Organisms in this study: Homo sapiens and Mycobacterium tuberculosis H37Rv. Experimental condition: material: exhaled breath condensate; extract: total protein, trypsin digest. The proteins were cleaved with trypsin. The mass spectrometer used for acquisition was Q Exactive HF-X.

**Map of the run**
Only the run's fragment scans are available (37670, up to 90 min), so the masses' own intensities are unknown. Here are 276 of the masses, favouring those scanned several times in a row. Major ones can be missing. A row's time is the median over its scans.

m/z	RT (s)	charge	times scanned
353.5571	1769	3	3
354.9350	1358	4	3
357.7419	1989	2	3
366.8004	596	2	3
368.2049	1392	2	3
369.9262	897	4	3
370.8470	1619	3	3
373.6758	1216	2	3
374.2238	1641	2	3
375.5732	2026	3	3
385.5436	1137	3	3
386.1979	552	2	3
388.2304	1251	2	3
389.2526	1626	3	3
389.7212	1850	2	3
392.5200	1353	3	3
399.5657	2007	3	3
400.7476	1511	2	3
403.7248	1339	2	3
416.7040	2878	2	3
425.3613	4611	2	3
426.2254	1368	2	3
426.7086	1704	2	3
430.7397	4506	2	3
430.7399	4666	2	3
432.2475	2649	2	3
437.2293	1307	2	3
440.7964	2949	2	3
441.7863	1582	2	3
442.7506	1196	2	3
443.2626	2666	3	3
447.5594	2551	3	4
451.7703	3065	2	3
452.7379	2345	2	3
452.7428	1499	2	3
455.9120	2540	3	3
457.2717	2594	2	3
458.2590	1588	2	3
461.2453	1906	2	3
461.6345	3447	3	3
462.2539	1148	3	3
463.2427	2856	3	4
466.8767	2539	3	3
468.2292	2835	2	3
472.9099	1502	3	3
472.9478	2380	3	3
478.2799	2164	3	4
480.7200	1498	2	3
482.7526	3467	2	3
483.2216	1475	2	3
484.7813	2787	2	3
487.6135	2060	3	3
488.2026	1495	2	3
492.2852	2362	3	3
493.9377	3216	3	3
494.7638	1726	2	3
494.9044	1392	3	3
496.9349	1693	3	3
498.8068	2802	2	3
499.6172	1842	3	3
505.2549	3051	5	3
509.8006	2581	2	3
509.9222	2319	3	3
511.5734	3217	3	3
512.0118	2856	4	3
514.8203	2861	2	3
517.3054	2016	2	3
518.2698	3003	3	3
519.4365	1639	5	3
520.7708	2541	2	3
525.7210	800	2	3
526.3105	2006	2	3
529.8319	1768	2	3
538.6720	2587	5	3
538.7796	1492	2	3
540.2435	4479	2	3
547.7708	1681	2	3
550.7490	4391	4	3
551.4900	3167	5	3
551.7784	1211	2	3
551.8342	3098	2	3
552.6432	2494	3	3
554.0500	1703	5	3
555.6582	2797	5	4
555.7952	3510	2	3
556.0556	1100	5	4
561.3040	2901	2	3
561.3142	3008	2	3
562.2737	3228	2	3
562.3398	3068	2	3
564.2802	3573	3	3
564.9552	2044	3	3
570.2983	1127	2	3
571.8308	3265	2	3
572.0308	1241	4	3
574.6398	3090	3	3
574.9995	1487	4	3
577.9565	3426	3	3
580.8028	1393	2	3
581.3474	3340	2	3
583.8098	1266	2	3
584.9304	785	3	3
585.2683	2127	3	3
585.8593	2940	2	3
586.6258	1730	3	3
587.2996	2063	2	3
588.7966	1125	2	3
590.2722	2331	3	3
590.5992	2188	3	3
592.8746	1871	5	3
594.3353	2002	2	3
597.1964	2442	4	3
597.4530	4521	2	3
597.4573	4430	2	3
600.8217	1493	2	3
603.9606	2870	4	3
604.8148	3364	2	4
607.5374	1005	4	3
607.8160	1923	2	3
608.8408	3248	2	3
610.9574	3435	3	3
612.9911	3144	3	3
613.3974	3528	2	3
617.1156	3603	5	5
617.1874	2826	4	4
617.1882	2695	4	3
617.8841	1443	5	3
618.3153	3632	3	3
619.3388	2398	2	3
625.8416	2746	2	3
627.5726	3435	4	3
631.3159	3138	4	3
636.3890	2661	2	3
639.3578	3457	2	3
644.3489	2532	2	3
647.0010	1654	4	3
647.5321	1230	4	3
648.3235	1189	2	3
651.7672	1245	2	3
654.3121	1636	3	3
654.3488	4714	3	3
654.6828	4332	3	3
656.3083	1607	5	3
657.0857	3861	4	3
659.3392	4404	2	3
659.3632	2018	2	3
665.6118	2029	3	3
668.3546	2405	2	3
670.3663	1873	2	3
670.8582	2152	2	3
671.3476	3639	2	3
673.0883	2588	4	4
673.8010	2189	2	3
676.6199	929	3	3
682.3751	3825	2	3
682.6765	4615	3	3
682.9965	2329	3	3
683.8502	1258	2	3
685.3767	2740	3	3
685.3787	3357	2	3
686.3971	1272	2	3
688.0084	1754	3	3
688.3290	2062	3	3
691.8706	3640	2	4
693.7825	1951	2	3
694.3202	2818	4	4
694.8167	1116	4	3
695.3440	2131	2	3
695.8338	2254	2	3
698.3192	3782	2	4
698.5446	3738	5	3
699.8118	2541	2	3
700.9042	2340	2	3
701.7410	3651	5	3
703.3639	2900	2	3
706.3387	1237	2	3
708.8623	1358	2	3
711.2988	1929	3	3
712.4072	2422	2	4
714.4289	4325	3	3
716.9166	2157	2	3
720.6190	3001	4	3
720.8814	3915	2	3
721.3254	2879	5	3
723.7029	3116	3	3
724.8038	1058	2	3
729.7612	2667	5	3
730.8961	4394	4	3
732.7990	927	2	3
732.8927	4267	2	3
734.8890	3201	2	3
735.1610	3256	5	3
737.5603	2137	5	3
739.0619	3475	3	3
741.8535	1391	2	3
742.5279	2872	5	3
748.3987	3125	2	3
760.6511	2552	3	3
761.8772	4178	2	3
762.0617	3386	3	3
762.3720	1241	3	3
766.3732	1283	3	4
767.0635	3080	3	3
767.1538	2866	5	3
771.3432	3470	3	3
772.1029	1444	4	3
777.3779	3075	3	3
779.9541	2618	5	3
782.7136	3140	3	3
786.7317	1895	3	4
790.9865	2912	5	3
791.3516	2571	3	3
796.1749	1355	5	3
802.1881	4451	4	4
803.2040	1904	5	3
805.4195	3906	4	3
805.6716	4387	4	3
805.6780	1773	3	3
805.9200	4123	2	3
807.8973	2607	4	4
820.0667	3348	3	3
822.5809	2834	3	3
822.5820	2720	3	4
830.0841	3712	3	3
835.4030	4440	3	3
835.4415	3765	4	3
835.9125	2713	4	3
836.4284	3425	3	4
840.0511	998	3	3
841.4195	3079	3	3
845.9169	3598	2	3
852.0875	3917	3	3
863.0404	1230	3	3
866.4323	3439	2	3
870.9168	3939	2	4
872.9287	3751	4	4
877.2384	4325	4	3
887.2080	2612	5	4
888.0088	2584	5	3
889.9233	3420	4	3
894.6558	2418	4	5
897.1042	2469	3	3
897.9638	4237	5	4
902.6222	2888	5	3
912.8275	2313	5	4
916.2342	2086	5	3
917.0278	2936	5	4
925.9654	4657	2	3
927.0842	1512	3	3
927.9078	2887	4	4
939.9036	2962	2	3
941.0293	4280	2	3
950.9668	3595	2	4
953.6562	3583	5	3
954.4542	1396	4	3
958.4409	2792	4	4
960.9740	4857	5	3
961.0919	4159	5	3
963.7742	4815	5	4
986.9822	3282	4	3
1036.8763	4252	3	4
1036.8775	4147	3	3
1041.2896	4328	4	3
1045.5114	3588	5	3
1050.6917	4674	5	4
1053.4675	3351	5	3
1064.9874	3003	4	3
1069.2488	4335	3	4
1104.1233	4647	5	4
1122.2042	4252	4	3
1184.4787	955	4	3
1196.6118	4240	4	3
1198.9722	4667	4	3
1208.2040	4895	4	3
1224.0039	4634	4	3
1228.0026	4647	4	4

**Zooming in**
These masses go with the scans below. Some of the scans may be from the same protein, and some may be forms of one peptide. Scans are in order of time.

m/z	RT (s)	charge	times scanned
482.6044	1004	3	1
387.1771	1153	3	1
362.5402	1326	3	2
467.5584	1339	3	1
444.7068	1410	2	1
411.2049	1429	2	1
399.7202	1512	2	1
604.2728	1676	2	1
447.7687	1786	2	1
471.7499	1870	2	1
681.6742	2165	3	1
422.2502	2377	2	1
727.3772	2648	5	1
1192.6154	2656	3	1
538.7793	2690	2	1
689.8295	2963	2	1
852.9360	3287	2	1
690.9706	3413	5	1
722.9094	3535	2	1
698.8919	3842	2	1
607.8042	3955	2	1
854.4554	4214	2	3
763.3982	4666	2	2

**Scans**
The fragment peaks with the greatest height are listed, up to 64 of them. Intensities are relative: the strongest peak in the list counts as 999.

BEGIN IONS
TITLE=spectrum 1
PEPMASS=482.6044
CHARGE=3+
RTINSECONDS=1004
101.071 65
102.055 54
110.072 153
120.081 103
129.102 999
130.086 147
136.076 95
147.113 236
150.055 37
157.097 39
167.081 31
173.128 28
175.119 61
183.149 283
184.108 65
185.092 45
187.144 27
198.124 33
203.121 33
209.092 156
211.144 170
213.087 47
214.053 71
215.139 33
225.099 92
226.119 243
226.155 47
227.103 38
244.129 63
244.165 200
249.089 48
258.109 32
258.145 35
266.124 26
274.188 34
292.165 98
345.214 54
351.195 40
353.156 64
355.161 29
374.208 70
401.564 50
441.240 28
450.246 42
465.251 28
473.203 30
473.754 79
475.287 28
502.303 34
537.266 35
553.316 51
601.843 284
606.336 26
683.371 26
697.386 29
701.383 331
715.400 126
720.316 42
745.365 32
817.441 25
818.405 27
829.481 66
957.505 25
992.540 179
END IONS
Interpreted peaks: y1-H2O 129.102, y6 701.383, y10++ 601.843, b2-H2O 226.119, y1 147.113, y8 992.540, y1-NH3 130.086, Y immonium 136.076, PIY internal 374.208, y7 829.481, Q immonium 101.071, b2 244.129, E immonium 102.055, y9++ 553.316, y10+++ 401.564, y6++ 351.195, b2-NH3 227.103, KPIY internal 502.303, PEQ internal 355.161, y4 475.287, y6-H2O 683.371
Call: DKPIYKPEQTVK (confidence 99%)

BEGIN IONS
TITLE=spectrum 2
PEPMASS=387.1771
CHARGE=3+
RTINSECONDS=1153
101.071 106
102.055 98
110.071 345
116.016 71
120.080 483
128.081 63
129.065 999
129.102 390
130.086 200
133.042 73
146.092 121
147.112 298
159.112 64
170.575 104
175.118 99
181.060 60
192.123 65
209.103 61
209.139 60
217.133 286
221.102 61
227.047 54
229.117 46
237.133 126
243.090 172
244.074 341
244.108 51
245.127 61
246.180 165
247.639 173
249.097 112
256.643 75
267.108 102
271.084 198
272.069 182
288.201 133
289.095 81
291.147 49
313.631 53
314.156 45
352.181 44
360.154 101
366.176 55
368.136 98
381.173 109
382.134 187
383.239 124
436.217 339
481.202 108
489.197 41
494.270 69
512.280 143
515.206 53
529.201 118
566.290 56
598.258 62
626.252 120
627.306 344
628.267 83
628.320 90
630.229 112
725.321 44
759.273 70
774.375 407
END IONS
Interpreted peaks: F immonium 120.080, y6 774.375, y1-H2O 129.102, H immonium 110.071, y5 627.306, y7++ 436.217, y1 147.112, PF-CO internal 217.133, y1-NH3 130.086, b2-H2O 271.084, DEH internal 382.134, b2-NH3 272.069, y4-H2O++ 247.639, y2 246.180, y4 512.280, HV internal 237.133, y3 383.239, PFDEH internal 626.252, FDEH internal 529.201, b5-H2O 630.229, EH-H2O internal 249.097, parent-H2O+++ 381.173, DEHV internal 481.202, a1 101.071, EH internal 267.108, PFD internal 360.154, E immonium 102.055, b3-H2O 368.136, b2 289.095, y4++ 256.643, C(cam) immonium 133.042, b6-H2O 759.273, y4-H2O 494.270, y3++ 192.123, PF internal 245.127, HV-CO internal 209.139, EHV internal 366.176, b4-H2O 515.206, y7+++ 291.147, y5++ 314.156, PFDEHV internal 725.321, PFDE internal 489.197
Call: QC(cam)PFDEHVK (confidence 99%)

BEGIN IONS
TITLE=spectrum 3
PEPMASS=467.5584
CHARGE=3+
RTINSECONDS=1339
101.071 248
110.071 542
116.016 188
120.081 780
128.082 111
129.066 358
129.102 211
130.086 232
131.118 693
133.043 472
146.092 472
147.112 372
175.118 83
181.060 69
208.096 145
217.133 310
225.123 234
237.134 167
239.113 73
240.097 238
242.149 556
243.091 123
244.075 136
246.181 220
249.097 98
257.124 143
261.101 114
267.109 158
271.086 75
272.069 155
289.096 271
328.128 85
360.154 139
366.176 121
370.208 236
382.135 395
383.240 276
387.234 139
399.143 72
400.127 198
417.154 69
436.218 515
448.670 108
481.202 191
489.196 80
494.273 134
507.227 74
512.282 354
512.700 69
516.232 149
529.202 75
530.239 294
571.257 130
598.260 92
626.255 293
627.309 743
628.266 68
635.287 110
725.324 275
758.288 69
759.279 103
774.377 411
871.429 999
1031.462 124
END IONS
Compared with scan 2, the neutral mass is about 241.14 Da heavier. Shared peaks include that scan's y1, y2, y3, y4, y5, y6 and y7++. Moved by the same mass: scan 2's b2 to 530.239 (b4 here).
Interpreted peaks: y7 871.429, F immonium 120.081, y5 627.309, b2 242.149, H immonium 110.071, y7++ 436.218, C(cam) immonium 133.043, y6 774.377, DEH internal 382.135, y1 147.112, y4 512.282, b4 530.239, PFDEH internal 626.255, y3 383.240, PFDEHV internal 725.324, QC(cam) internal 289.096, Q immonium 101.071, b3 370.208, b2-NH3 225.123, y1-NH3 130.086, y2 246.181, y1-H2O 129.102, DEHV internal 481.202, HV internal 237.134, EH internal 267.109, y8++ 516.232, QQ internal 257.124, PFD internal 360.154, y4-H2O 494.273, y9-H2O++ 571.257, y8 1031.462, EHV internal 366.176, QC(cam)-CO internal 261.101, y10-H2O++ 635.287, EH-H2O internal 249.097, PFDE internal 489.196, FDEH internal 529.202, y8-H2O++ 507.227, EH-CO internal 239.113, QQC(cam) internal 417.154
Call: LQQC(cam)PFDEHVK (confidence 99%)

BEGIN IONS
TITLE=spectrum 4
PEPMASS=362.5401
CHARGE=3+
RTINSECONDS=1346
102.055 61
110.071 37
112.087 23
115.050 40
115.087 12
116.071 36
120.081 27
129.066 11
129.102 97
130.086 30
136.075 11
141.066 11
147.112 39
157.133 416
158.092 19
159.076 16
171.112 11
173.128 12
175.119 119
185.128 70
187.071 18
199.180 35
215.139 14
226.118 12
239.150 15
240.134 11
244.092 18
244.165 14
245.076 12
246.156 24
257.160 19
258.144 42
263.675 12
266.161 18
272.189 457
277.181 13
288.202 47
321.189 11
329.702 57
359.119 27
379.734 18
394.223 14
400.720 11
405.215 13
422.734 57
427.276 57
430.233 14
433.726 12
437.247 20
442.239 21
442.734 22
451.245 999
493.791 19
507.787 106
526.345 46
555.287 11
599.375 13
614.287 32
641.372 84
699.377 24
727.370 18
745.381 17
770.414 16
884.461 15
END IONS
Interpreted peaks: y4++ 272.189, y1 175.119, y5-NH3 641.372, y7++ 422.734, y5++ 329.702, y2 288.202, y4-NH3 526.345, R-NH3 immonium 112.087, ADRV internal 442.239, y1-NH3 158.092, y4-NH3++ 263.675, y5-NH3++ 321.189
Call: IQDADRVIR (confidence 95%)

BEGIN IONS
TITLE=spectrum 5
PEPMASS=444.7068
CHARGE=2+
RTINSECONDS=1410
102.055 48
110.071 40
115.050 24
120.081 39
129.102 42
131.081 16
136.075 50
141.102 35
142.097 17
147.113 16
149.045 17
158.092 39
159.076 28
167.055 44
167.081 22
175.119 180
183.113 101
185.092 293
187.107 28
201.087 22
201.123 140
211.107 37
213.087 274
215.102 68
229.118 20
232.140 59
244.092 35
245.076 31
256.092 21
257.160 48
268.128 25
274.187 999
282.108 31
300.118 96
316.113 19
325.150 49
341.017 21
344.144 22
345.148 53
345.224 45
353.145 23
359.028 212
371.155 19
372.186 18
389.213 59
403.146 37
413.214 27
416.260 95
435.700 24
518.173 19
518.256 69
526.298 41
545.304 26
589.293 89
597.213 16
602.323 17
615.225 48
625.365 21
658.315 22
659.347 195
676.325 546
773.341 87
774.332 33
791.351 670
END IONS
Interpreted peaks: y2 274.187, y7 791.351, y6 676.325, a2 185.092, b2 213.087, y1 175.119, b3 300.118, y5 589.293, y7-H2O 773.341, y4 518.256, DV internal 215.102, y3 389.213, b6 615.225, E immonium 102.055, y2-NH3 257.160, y1-NH3 158.092, DSAE internal 403.146, y7-NH3 774.332, b3-H2O 282.108, ED internal 245.076, SA internal 159.076, DV-CO internal 187.107, parent-H2O++ 435.700, b4-H2O 353.145, y6-H2O 658.315, EDV internal 344.144, AE internal 201.087, b4 371.155, AED internal 316.113, y3-NH3 372.186, b6-H2O 597.213, SA-CO internal 131.081
Call: PDSAEDVR (confidence 99%)

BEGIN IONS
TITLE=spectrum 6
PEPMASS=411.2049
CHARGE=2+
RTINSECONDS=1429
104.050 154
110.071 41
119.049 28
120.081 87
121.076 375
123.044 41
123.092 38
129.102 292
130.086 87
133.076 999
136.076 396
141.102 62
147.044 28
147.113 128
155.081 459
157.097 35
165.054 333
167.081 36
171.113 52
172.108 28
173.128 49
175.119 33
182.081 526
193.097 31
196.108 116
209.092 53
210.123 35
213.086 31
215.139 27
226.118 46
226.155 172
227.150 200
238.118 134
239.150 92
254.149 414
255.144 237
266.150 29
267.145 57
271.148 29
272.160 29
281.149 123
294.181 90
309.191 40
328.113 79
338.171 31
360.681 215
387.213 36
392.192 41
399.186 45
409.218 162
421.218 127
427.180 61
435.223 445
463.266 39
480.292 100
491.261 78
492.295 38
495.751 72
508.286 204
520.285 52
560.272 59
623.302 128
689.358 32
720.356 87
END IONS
Interpreted peaks: y1-H2O 129.102, y6++ 360.681, y1 147.113, y5 623.302, y2 294.181, y1-NH3 130.086, y6 720.356, F immonium 120.081, a2 171.113
Call: TPDDVFK (confidence 90%)

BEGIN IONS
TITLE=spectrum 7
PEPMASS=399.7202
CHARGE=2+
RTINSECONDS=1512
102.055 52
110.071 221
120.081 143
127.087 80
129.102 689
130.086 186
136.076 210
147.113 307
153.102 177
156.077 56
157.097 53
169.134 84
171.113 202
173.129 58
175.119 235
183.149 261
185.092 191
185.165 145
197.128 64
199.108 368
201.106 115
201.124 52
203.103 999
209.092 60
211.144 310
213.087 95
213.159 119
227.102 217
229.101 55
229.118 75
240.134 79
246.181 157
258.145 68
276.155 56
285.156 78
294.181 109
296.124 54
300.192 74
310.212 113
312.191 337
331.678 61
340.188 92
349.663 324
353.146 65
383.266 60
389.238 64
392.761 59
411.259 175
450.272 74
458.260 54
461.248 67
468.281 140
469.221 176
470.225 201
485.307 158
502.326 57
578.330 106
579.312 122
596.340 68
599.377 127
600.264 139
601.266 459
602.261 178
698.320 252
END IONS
Interpreted peaks: y2 203.103, b2 199.108, b3 312.191, a2 171.113, y5-NH3 470.225, y2-H2O 185.092, b4 411.259, b5 468.281, b6-NH3 579.312, PIV internal 310.212, b3-H2O 294.181, b6-H2O 578.330, VGQ internal 285.156, b5-H2O 450.272, b6 596.340, a4 383.266
Call: TPIVGQPS (confidence 98%)

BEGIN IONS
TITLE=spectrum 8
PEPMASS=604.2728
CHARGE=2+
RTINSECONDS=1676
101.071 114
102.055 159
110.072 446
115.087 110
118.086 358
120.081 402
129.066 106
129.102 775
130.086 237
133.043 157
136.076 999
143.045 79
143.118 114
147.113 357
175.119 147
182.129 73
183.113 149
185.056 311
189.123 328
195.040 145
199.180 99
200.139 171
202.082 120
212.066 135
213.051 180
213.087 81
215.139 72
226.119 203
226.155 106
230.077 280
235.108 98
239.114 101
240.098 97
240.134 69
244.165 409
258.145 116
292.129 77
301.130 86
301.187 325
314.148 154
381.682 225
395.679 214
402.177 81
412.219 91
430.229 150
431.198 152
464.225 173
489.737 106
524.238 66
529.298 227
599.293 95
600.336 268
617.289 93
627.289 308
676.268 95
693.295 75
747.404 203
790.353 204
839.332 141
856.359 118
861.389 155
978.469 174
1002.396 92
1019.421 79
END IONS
Interpreted peaks: Y immonium 136.076, H immonium 110.072, y1 118.086, y2 189.123, PQTHY internal 627.289, b2 230.077, PQTHYY internal 790.353, b2-NH3 213.051, y8 978.469, PQTH internal 464.225, b7-NH3 839.332, b2-H2O 212.066, a2 202.082, b7 856.359, Q immonium 101.071, y8++ 489.737, b6-NH3 676.268, b8-NH3 1002.396, THY internal 402.177, b8 1019.421, b6 693.295
Call: DNPQTHYYAV (confidence 99%)

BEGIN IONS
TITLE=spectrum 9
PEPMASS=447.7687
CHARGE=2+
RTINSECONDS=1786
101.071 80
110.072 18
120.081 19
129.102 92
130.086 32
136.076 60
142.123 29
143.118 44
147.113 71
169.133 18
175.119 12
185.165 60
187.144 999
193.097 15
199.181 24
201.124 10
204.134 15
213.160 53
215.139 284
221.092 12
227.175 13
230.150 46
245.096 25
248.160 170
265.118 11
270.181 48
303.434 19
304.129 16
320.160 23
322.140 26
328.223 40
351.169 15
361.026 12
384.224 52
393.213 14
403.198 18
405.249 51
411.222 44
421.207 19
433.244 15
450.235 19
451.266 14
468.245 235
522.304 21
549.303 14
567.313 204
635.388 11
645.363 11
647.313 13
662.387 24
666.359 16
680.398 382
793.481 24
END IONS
Interpreted peaks: a2 187.144, y6 680.398, b2 215.139, y4 468.245, y5 567.313, y2 248.160, y1-H2O 129.102, y1 147.113, Y immonium 136.076, LV-CO internal 185.165, LV internal 213.160, LVG internal 270.181, y2-H2O 230.150, y3 411.222, b3 328.223, y1-NH3 130.086, GYT internal 322.140, y6-H2O 662.387, LL-CO internal 199.181, y7 793.481, VGY internal 320.160, y4-H2O 450.235, VGYT internal 421.207, GYT-H2O internal 304.129, GY-CO internal 193.097, LVGY internal 433.244, y5-H2O 549.303, y3-H2O 393.213, LL internal 227.175, GY internal 221.092, YT internal 265.118
Call: TLLVGYTK (confidence 99%)

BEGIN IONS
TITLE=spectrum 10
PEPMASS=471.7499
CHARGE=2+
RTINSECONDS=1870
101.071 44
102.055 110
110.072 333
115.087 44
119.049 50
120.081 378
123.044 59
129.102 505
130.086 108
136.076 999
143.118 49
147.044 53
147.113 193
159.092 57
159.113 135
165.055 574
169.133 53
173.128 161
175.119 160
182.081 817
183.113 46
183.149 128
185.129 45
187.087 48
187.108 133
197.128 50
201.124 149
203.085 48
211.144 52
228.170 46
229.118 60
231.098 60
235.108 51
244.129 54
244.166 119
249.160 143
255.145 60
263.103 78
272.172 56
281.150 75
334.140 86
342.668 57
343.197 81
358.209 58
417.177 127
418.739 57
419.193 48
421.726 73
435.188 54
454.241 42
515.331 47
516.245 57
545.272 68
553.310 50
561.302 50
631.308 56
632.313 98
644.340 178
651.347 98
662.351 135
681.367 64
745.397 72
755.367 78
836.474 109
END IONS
Interpreted peaks: Y immonium 136.076, y1 182.081, F immonium 120.081, b6-H2O 644.340, b6 662.351, DFA internal 334.140, b3 343.197, y2 281.150, DFAT internal 435.188, b2-NH3 211.144, b5 561.302, b2 228.170
Call: VKDFATVY (confidence 98%)

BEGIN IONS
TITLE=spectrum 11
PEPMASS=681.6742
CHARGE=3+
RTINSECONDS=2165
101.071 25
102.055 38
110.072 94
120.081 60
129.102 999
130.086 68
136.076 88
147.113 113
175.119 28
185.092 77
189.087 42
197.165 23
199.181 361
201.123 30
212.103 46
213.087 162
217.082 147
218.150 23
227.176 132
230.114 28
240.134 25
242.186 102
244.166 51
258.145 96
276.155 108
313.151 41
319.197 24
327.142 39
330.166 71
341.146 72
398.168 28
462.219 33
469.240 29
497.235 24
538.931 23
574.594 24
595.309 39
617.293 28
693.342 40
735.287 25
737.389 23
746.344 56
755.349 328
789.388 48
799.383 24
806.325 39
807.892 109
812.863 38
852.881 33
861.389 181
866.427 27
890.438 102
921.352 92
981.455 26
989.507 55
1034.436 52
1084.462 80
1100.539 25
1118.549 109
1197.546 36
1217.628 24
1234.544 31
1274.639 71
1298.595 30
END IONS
Interpreted peaks: y1-H2O 129.102, a2 199.181, b2 227.176, y1 147.113, y15++ 807.892, y10 1118.549, y8 890.438, VTG internal 258.145, H immonium 110.072, PDQ internal 341.146, EVT internal 330.166, y12 1274.639, y1-NH3 130.086, F immonium 120.081, y9 989.507, y7 789.388, y13-NH3++ 693.342, y5 595.309, E immonium 102.055, y2-NH3 201.123, PDQG internal 398.168, VTG-H2O internal 240.134, y10-H2O 1100.539, Q immonium 101.071, PDQGV internal 497.235, y11 1217.628, y15-NH3++ 799.383, y3 319.197, y2 218.150
Call: LLSDPDQGVEVTGHFETAK (confidence 99%)

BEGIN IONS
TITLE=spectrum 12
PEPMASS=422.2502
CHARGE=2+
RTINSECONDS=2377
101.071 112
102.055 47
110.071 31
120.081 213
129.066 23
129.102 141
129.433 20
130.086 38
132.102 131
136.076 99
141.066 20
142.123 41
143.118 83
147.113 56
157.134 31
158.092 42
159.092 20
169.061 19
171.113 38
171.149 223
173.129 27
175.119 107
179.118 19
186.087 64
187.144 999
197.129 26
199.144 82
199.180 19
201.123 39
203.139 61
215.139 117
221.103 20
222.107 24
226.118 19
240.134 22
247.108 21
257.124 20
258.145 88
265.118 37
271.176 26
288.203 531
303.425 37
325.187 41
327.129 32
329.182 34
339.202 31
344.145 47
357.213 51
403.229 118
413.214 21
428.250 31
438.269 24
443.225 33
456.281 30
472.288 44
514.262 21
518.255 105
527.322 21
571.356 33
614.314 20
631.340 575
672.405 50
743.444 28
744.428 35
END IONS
Interpreted peaks: a2 171.149, y1 132.102, b2 199.144, y2 203.139, b4 357.213, y8 744.428, b4-H2O 339.202, b5 456.281, b5-H2O 438.269, b6 527.322
Call: VVTGVANAL (confidence 90%)

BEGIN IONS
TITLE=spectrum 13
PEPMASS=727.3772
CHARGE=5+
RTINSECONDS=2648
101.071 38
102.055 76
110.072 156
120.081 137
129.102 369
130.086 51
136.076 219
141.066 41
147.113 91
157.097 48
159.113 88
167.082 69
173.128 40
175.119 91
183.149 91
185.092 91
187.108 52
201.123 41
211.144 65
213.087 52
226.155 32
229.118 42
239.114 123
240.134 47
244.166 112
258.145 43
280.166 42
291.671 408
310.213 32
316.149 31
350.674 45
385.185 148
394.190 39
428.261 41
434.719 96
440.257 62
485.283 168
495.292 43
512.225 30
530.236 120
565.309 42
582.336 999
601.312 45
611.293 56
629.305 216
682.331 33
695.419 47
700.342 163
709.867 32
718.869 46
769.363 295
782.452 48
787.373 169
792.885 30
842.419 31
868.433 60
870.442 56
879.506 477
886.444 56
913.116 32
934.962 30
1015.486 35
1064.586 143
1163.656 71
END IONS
Interpreted peaks: y6 582.336, y9 879.506, y6++ 291.671, GV-CO internal 129.102, b8-H2O 769.363, b6 629.305, b8 787.373, y5 485.283, b7 700.342, H immonium 110.072, b8-H2O++ 385.185, y11 1064.586, F immonium 120.081, b2 239.114, b5 530.236, b9-H2O++ 434.719, y1 175.119, PI-CO internal 183.149, PS internal 185.092, SV-CO internal 159.113, E immonium 102.055, y12 1163.656, PS-H2O internal 167.082, PI internal 211.144, y9++ 440.257, b9-H2O 868.433, b6-H2O 611.293, b9 886.444, SV internal 187.108, y8 782.452, GV internal 157.097, VAS-H2O internal 240.134, y7 695.419, a6 601.312, b7++ 350.674, VAS internal 258.145, PIVGQ internal 495.292, y6-NH3 565.309, VE internal 229.118, y4 428.261, SI internal 201.123, SI-CO internal 173.128, b8++ 394.190, Q immonium 101.071, b10 1015.486, b7-H2O 682.331, PIV internal 310.213, SVE internal 316.149, b5-H2O 512.225
Call: HTFSGVASVESSSGEAFHVGK(cam)TPIVGQPSIPGGPVR (confidence 20%) or HTFSGVASVESSSGEAFH(cam)VGKTPIVGQPSIPGGPVR (confidence 15%)

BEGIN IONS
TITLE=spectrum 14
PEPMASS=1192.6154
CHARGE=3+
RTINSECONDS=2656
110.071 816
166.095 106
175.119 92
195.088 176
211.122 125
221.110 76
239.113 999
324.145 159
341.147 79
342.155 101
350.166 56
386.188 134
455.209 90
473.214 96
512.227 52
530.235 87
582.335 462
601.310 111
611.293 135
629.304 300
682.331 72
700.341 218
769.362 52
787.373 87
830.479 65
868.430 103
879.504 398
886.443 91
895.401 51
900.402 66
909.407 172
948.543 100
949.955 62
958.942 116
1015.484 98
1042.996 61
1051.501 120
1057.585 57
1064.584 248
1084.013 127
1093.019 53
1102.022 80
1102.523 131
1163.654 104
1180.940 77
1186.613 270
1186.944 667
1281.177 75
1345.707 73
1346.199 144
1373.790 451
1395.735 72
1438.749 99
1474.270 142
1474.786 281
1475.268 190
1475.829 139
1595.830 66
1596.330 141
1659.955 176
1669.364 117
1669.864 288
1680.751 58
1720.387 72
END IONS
Interpreted peaks: b2 239.113, H immonium 110.071, parent-NH3+++ 1186.944, y6 582.335, y14 1373.790, y9 879.504, b6 629.304, y34++ iso1 1669.864, parent-H2O+++ 1186.613, y11 1064.584, b7 700.341, y17 1659.955, b18++ 909.407, y27++ iso1 1346.199, y30++ 1474.270, y33++ iso1 1596.330, b6-H2O 611.293, b11 1102.523, b21++ 1051.501, y34++ 1669.364, b19++ 958.942, a6 601.310, y12 1163.654, b9-H2O 868.430, y19++ 948.543, y29++ 1438.749, b10 1015.484, b4 473.214, y1 175.119, b9 886.443, b4-H2O 455.209, b5 530.235, b8 787.373, b22++ 1102.022, y26++ 1281.177, y27++ 1345.707, b7-H2O 682.331, b18-H2O++ 900.402, y33++ 1595.830, y17++ 830.479, b21-NH3++ 1042.996, b17 1680.751, b22-H2O++ 1093.019, b5-H2O 512.227, b8-H2O 769.362
Call: HTFSGVASVESSSGEAFHVGKTPIVGQPSIPGGPVR (confidence 99%)

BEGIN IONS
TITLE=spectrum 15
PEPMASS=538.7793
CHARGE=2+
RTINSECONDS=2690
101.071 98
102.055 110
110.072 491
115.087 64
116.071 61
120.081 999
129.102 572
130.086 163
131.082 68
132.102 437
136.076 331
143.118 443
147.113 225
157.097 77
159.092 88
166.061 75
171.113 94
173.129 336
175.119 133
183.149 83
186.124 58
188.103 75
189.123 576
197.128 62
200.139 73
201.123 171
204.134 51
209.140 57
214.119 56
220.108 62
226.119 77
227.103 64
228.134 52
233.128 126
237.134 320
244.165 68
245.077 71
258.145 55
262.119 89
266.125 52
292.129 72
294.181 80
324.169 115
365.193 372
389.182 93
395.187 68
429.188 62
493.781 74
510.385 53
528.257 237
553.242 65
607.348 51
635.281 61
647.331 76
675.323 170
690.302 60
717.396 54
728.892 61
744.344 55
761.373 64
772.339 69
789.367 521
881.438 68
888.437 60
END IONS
Interpreted peaks: F immonium 120.081, y2 189.123, VG-CO internal 129.102, b6 789.367, H immonium 110.072, y1 132.102, b3 365.193, Y immonium 136.076, b2 237.134, b4 528.257, b5 675.323, Q immonium 101.071, y2-H2O 171.113, FN internal 262.119, VG internal 157.097, a5 647.331, QY internal 292.129, b6-NH3 772.339, b6++ 395.187, QYFN internal 553.242, a6 761.373, HQY internal 429.188, b7 888.437, NV-CO internal 186.124, a2 209.140, NV internal 214.119, HQ internal 266.125
Call: VHQYFNVGL (confidence 99%)

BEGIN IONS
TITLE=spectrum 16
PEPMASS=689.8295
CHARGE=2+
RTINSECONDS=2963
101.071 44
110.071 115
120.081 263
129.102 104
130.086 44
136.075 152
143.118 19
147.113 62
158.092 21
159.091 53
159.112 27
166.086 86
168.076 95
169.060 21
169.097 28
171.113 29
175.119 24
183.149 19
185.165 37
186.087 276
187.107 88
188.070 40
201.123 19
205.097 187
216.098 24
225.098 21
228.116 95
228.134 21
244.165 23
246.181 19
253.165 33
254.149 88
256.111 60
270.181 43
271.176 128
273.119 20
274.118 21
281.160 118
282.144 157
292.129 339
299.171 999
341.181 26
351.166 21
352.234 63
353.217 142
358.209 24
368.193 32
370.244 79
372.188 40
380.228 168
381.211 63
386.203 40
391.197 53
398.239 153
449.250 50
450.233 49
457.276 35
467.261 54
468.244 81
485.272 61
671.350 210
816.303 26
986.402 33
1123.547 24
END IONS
Interpreted peaks: F immonium 120.081, y1-H2O 129.102, y1 147.113, b2-H2O 256.111, y1-NH3 130.086, y8-NH3++ 386.203, b10 986.402, b8 816.303, b2 274.118, y2 246.181
Call: C(cam)LMEGAGD(-h2o)VAFVK (confidence 20%) or C(cam)LME(-h2o)GAGDVAFVK (confidence 10%)

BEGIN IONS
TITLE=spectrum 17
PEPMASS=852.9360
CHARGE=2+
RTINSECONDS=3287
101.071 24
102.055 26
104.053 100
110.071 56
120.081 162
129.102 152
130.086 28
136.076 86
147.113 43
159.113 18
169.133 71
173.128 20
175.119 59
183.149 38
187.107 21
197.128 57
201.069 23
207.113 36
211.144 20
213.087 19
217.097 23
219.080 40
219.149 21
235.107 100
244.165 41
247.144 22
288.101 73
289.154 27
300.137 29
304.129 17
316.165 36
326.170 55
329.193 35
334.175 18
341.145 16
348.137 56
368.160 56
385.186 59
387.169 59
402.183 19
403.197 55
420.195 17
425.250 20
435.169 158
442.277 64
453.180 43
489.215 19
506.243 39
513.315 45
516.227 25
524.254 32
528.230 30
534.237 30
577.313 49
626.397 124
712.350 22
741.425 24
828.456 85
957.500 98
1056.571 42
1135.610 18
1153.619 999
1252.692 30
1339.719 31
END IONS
Interpreted peaks: y11 1153.619, F immonium 120.081, b4-H2O 435.169, y6 626.397, M immonium 104.053, b2 235.107, y9 957.500, y8 828.456, VP-CO internal 169.133, y4 442.277, y1 175.119, VP internal 197.128, b3-H2O 348.137, PVE internal 326.170, y11++ 577.313, y5 513.315, b4 453.180, y10 1056.571, SM internal 219.080, a2 207.113, y13 1339.719, b5-H2O 534.237, y12 1252.692, PVESD internal 528.230, E immonium 102.055, y7 741.425, b2-H2O 217.097, SM-H2O internal 201.069, SV internal 187.107, y4-NH3 425.250, SV-CO internal 159.113, y11-H2O 1135.610
Call: FSMSVPVESDIAPVAR (confidence 99%)

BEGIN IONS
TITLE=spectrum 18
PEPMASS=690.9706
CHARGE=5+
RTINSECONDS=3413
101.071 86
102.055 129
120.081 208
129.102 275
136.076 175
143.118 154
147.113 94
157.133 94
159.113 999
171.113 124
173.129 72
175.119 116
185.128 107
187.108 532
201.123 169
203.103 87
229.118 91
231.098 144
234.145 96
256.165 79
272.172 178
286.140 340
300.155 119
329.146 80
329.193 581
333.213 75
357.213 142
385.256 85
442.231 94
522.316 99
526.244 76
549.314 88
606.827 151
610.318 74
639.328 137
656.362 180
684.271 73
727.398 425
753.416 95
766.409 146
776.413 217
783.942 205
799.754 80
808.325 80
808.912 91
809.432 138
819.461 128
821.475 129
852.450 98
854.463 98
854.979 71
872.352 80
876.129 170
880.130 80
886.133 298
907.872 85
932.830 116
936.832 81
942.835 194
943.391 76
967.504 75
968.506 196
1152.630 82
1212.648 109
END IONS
Interpreted peaks: no assignments
Call: no confident match

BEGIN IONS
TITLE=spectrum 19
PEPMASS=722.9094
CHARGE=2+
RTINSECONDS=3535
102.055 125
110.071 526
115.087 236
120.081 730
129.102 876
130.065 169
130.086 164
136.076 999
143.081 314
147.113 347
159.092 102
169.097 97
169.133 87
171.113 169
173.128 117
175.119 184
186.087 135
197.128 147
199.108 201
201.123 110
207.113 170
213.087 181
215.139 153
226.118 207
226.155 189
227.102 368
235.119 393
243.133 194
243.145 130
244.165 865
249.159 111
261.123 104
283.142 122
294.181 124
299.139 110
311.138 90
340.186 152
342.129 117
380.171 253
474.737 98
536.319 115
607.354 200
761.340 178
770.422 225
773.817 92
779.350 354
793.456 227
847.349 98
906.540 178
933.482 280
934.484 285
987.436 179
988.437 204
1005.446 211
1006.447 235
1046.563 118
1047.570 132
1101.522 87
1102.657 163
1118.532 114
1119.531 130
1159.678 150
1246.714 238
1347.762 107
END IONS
Interpreted peaks: F immonium 120.081, y12 1246.714, y7 793.456, b2 199.108, y1 175.119, y8 906.540, a2 171.113, y10 1102.657, y11 1159.678, y13 1347.762
Call: PTSGPVLTVTLFGR (confidence 90%)

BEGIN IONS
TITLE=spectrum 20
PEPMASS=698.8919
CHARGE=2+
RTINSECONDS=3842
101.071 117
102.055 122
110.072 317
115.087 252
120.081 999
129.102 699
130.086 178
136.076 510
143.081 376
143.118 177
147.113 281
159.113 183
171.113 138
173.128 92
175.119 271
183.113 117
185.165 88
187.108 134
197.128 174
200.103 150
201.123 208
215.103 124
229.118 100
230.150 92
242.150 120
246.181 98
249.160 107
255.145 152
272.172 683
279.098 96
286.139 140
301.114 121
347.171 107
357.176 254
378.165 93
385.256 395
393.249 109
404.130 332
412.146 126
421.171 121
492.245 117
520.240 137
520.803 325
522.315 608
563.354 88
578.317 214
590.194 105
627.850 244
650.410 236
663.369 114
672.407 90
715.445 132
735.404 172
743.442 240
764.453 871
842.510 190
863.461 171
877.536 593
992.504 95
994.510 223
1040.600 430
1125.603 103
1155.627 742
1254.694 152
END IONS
Interpreted peaks: y6 764.453, y9 1155.627, y2 272.172, y4 522.315, y7 877.536, Y immonium 136.076, y8 1040.600, y3 385.256, b2 143.081, y8++ 520.803, H immonium 110.072, y1 175.119, b4 357.176, a2 115.087, y10++ 627.850, y5 650.410, b9-H2O 994.510, y9++ 578.317, AV-CO internal 143.118, y2-NH3 255.145, y10 1254.694, AVD internal 286.139, AV internal 171.113, b5 520.240, VD-CO internal 187.108, VD internal 215.103, b3 242.150, a5 492.245, y11++ 663.369, b10 1125.603, DY internal 279.098, VDY internal 378.165
Call: AAVDYINKHLPR (confidence 99%)

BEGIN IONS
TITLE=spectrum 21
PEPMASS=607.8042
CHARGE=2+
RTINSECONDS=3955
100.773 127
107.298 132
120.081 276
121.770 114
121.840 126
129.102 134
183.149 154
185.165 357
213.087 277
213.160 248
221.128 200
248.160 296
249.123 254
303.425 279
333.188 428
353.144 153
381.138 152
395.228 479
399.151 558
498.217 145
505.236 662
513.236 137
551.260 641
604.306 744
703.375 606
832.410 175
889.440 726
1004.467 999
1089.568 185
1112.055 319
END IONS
Interpreted peaks: y10 1004.467, y6 604.306, y9 889.440, y5 505.236, y11++ 551.260, y7 703.375, PDGE internal 399.151, y3 333.188, PD internal 213.087, y8 832.410, a2 183.149, PDGEV internal 498.217
Call: LPDGEVVGDSAR (confidence 99%)

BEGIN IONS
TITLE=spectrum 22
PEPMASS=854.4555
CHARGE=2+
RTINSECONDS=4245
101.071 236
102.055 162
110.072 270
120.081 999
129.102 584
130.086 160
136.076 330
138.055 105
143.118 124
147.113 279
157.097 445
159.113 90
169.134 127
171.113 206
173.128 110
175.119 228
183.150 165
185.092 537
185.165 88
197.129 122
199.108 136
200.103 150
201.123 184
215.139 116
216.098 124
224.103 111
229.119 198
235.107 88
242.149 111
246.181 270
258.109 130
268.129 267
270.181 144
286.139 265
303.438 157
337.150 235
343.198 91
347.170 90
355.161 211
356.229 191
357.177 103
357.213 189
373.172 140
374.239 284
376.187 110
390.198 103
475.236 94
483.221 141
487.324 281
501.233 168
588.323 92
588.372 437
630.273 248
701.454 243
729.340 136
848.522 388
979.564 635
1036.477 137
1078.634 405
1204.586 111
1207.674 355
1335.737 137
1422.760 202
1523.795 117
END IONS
Interpreted peaks: F immonium 120.081, y8 979.564, y1-H2O 129.102, b2 185.092, a2 157.097, y5 588.372, y9 1078.634, y7 848.522, y10 1207.674, y3 374.239, y4 487.324, y1 147.113, y2 246.181, b3-H2O 268.129, b3 286.139, b6 630.273, y6 701.454, Q immonium 101.071, b4-H2O 355.161, PT-CO internal 171.113, y12 1422.760, EV internal 229.119, y3-H2O 356.229, y3-NH3 357.213, EV-CO internal 201.123, b5 501.233, E immonium 102.055, y1-NH3 130.086, b5-H2O 483.221, b4 373.172, y11 1335.737, b7 729.340, PT internal 199.108, QE internal 258.109, SQ internal 216.098, LT-H2O internal 197.129, LT internal 215.139, IQ internal 242.149, QEV internal 357.177, TIQ internal 343.198
Call: SPTSQEVMFLTIQVK (confidence 99%)

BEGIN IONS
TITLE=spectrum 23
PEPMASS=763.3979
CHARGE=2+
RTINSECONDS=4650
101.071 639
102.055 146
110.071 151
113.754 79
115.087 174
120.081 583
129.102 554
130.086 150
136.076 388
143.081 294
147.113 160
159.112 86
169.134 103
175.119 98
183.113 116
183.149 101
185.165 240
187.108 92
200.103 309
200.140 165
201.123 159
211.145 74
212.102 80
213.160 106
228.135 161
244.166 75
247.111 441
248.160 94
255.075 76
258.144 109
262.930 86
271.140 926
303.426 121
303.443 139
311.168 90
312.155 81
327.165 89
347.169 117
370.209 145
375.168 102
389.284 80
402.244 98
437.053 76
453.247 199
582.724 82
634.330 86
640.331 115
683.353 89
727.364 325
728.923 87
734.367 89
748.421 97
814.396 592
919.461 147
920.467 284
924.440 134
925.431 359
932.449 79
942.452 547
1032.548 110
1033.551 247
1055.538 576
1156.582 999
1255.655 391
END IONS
Interpreted peaks: y11 1156.582, b3 271.140, Q immonium 101.071, y8 814.396, F immonium 120.081, y10 1055.538, y1-H2O 129.102, y9 942.452, y12 1255.655, y9-NH3 925.431, y7 727.364, AQ internal 200.103, b2 143.081, b5-H2O 453.247, a2 115.087, QV-CO internal 200.140, QV internal 228.135, y1 147.113, VT internal 201.123, y1-NH3 130.086, b4 370.209, y9-H2O 924.440, VT-H2O internal 183.113, y6 640.331, y2 248.160, y13-H2O++ 683.353
Call: AAQVTIQSSGTFSTK (confidence 99%)

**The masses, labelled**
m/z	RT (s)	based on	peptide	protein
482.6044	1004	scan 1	DKPIYKPEQTVK	-
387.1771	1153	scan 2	QC(cam)PFDEHVK	-
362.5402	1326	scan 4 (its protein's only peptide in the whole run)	IQDADRVIR	EVPL (rests on one peptide)
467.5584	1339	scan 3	LQQC(cam)PFDEHVK	-
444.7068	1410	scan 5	PDSAEDVR	-
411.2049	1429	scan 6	TPDDVFK	glnA1
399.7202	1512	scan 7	TPIVGQPS	-
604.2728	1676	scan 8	DNPQTHYYAV	-
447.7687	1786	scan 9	TLLVGYTK	-
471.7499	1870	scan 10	VKDFATVY	-
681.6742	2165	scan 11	LLSDPDQGVEVTGHFETAK	-
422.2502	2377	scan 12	VVTGVANAL	-
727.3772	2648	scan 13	HTFSGVASVESSSGEAFHVGK(cam)TPIVGQPSIPGGPVR (only a guess)	-
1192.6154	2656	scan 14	HTFSGVASVESSSGEAFHVGKTPIVGQPSIPGGPVR	-
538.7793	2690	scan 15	VHQYFNVGL	-
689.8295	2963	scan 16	C(cam)LMEGAGD(-h2o)VAFVK (only a guess)	-
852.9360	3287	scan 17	FSMSVPVESDIAPVAR	-
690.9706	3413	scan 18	unassigned	-
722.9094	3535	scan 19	PTSGPVLTVTLFGR	-
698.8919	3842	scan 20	AAVDYINKHLPR	-
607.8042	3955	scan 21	LPDGEVVGDSAR	-
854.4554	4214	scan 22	SPTSQEVMFLTIQVK	-
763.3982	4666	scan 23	AAQVTIQSSGTFSTK	-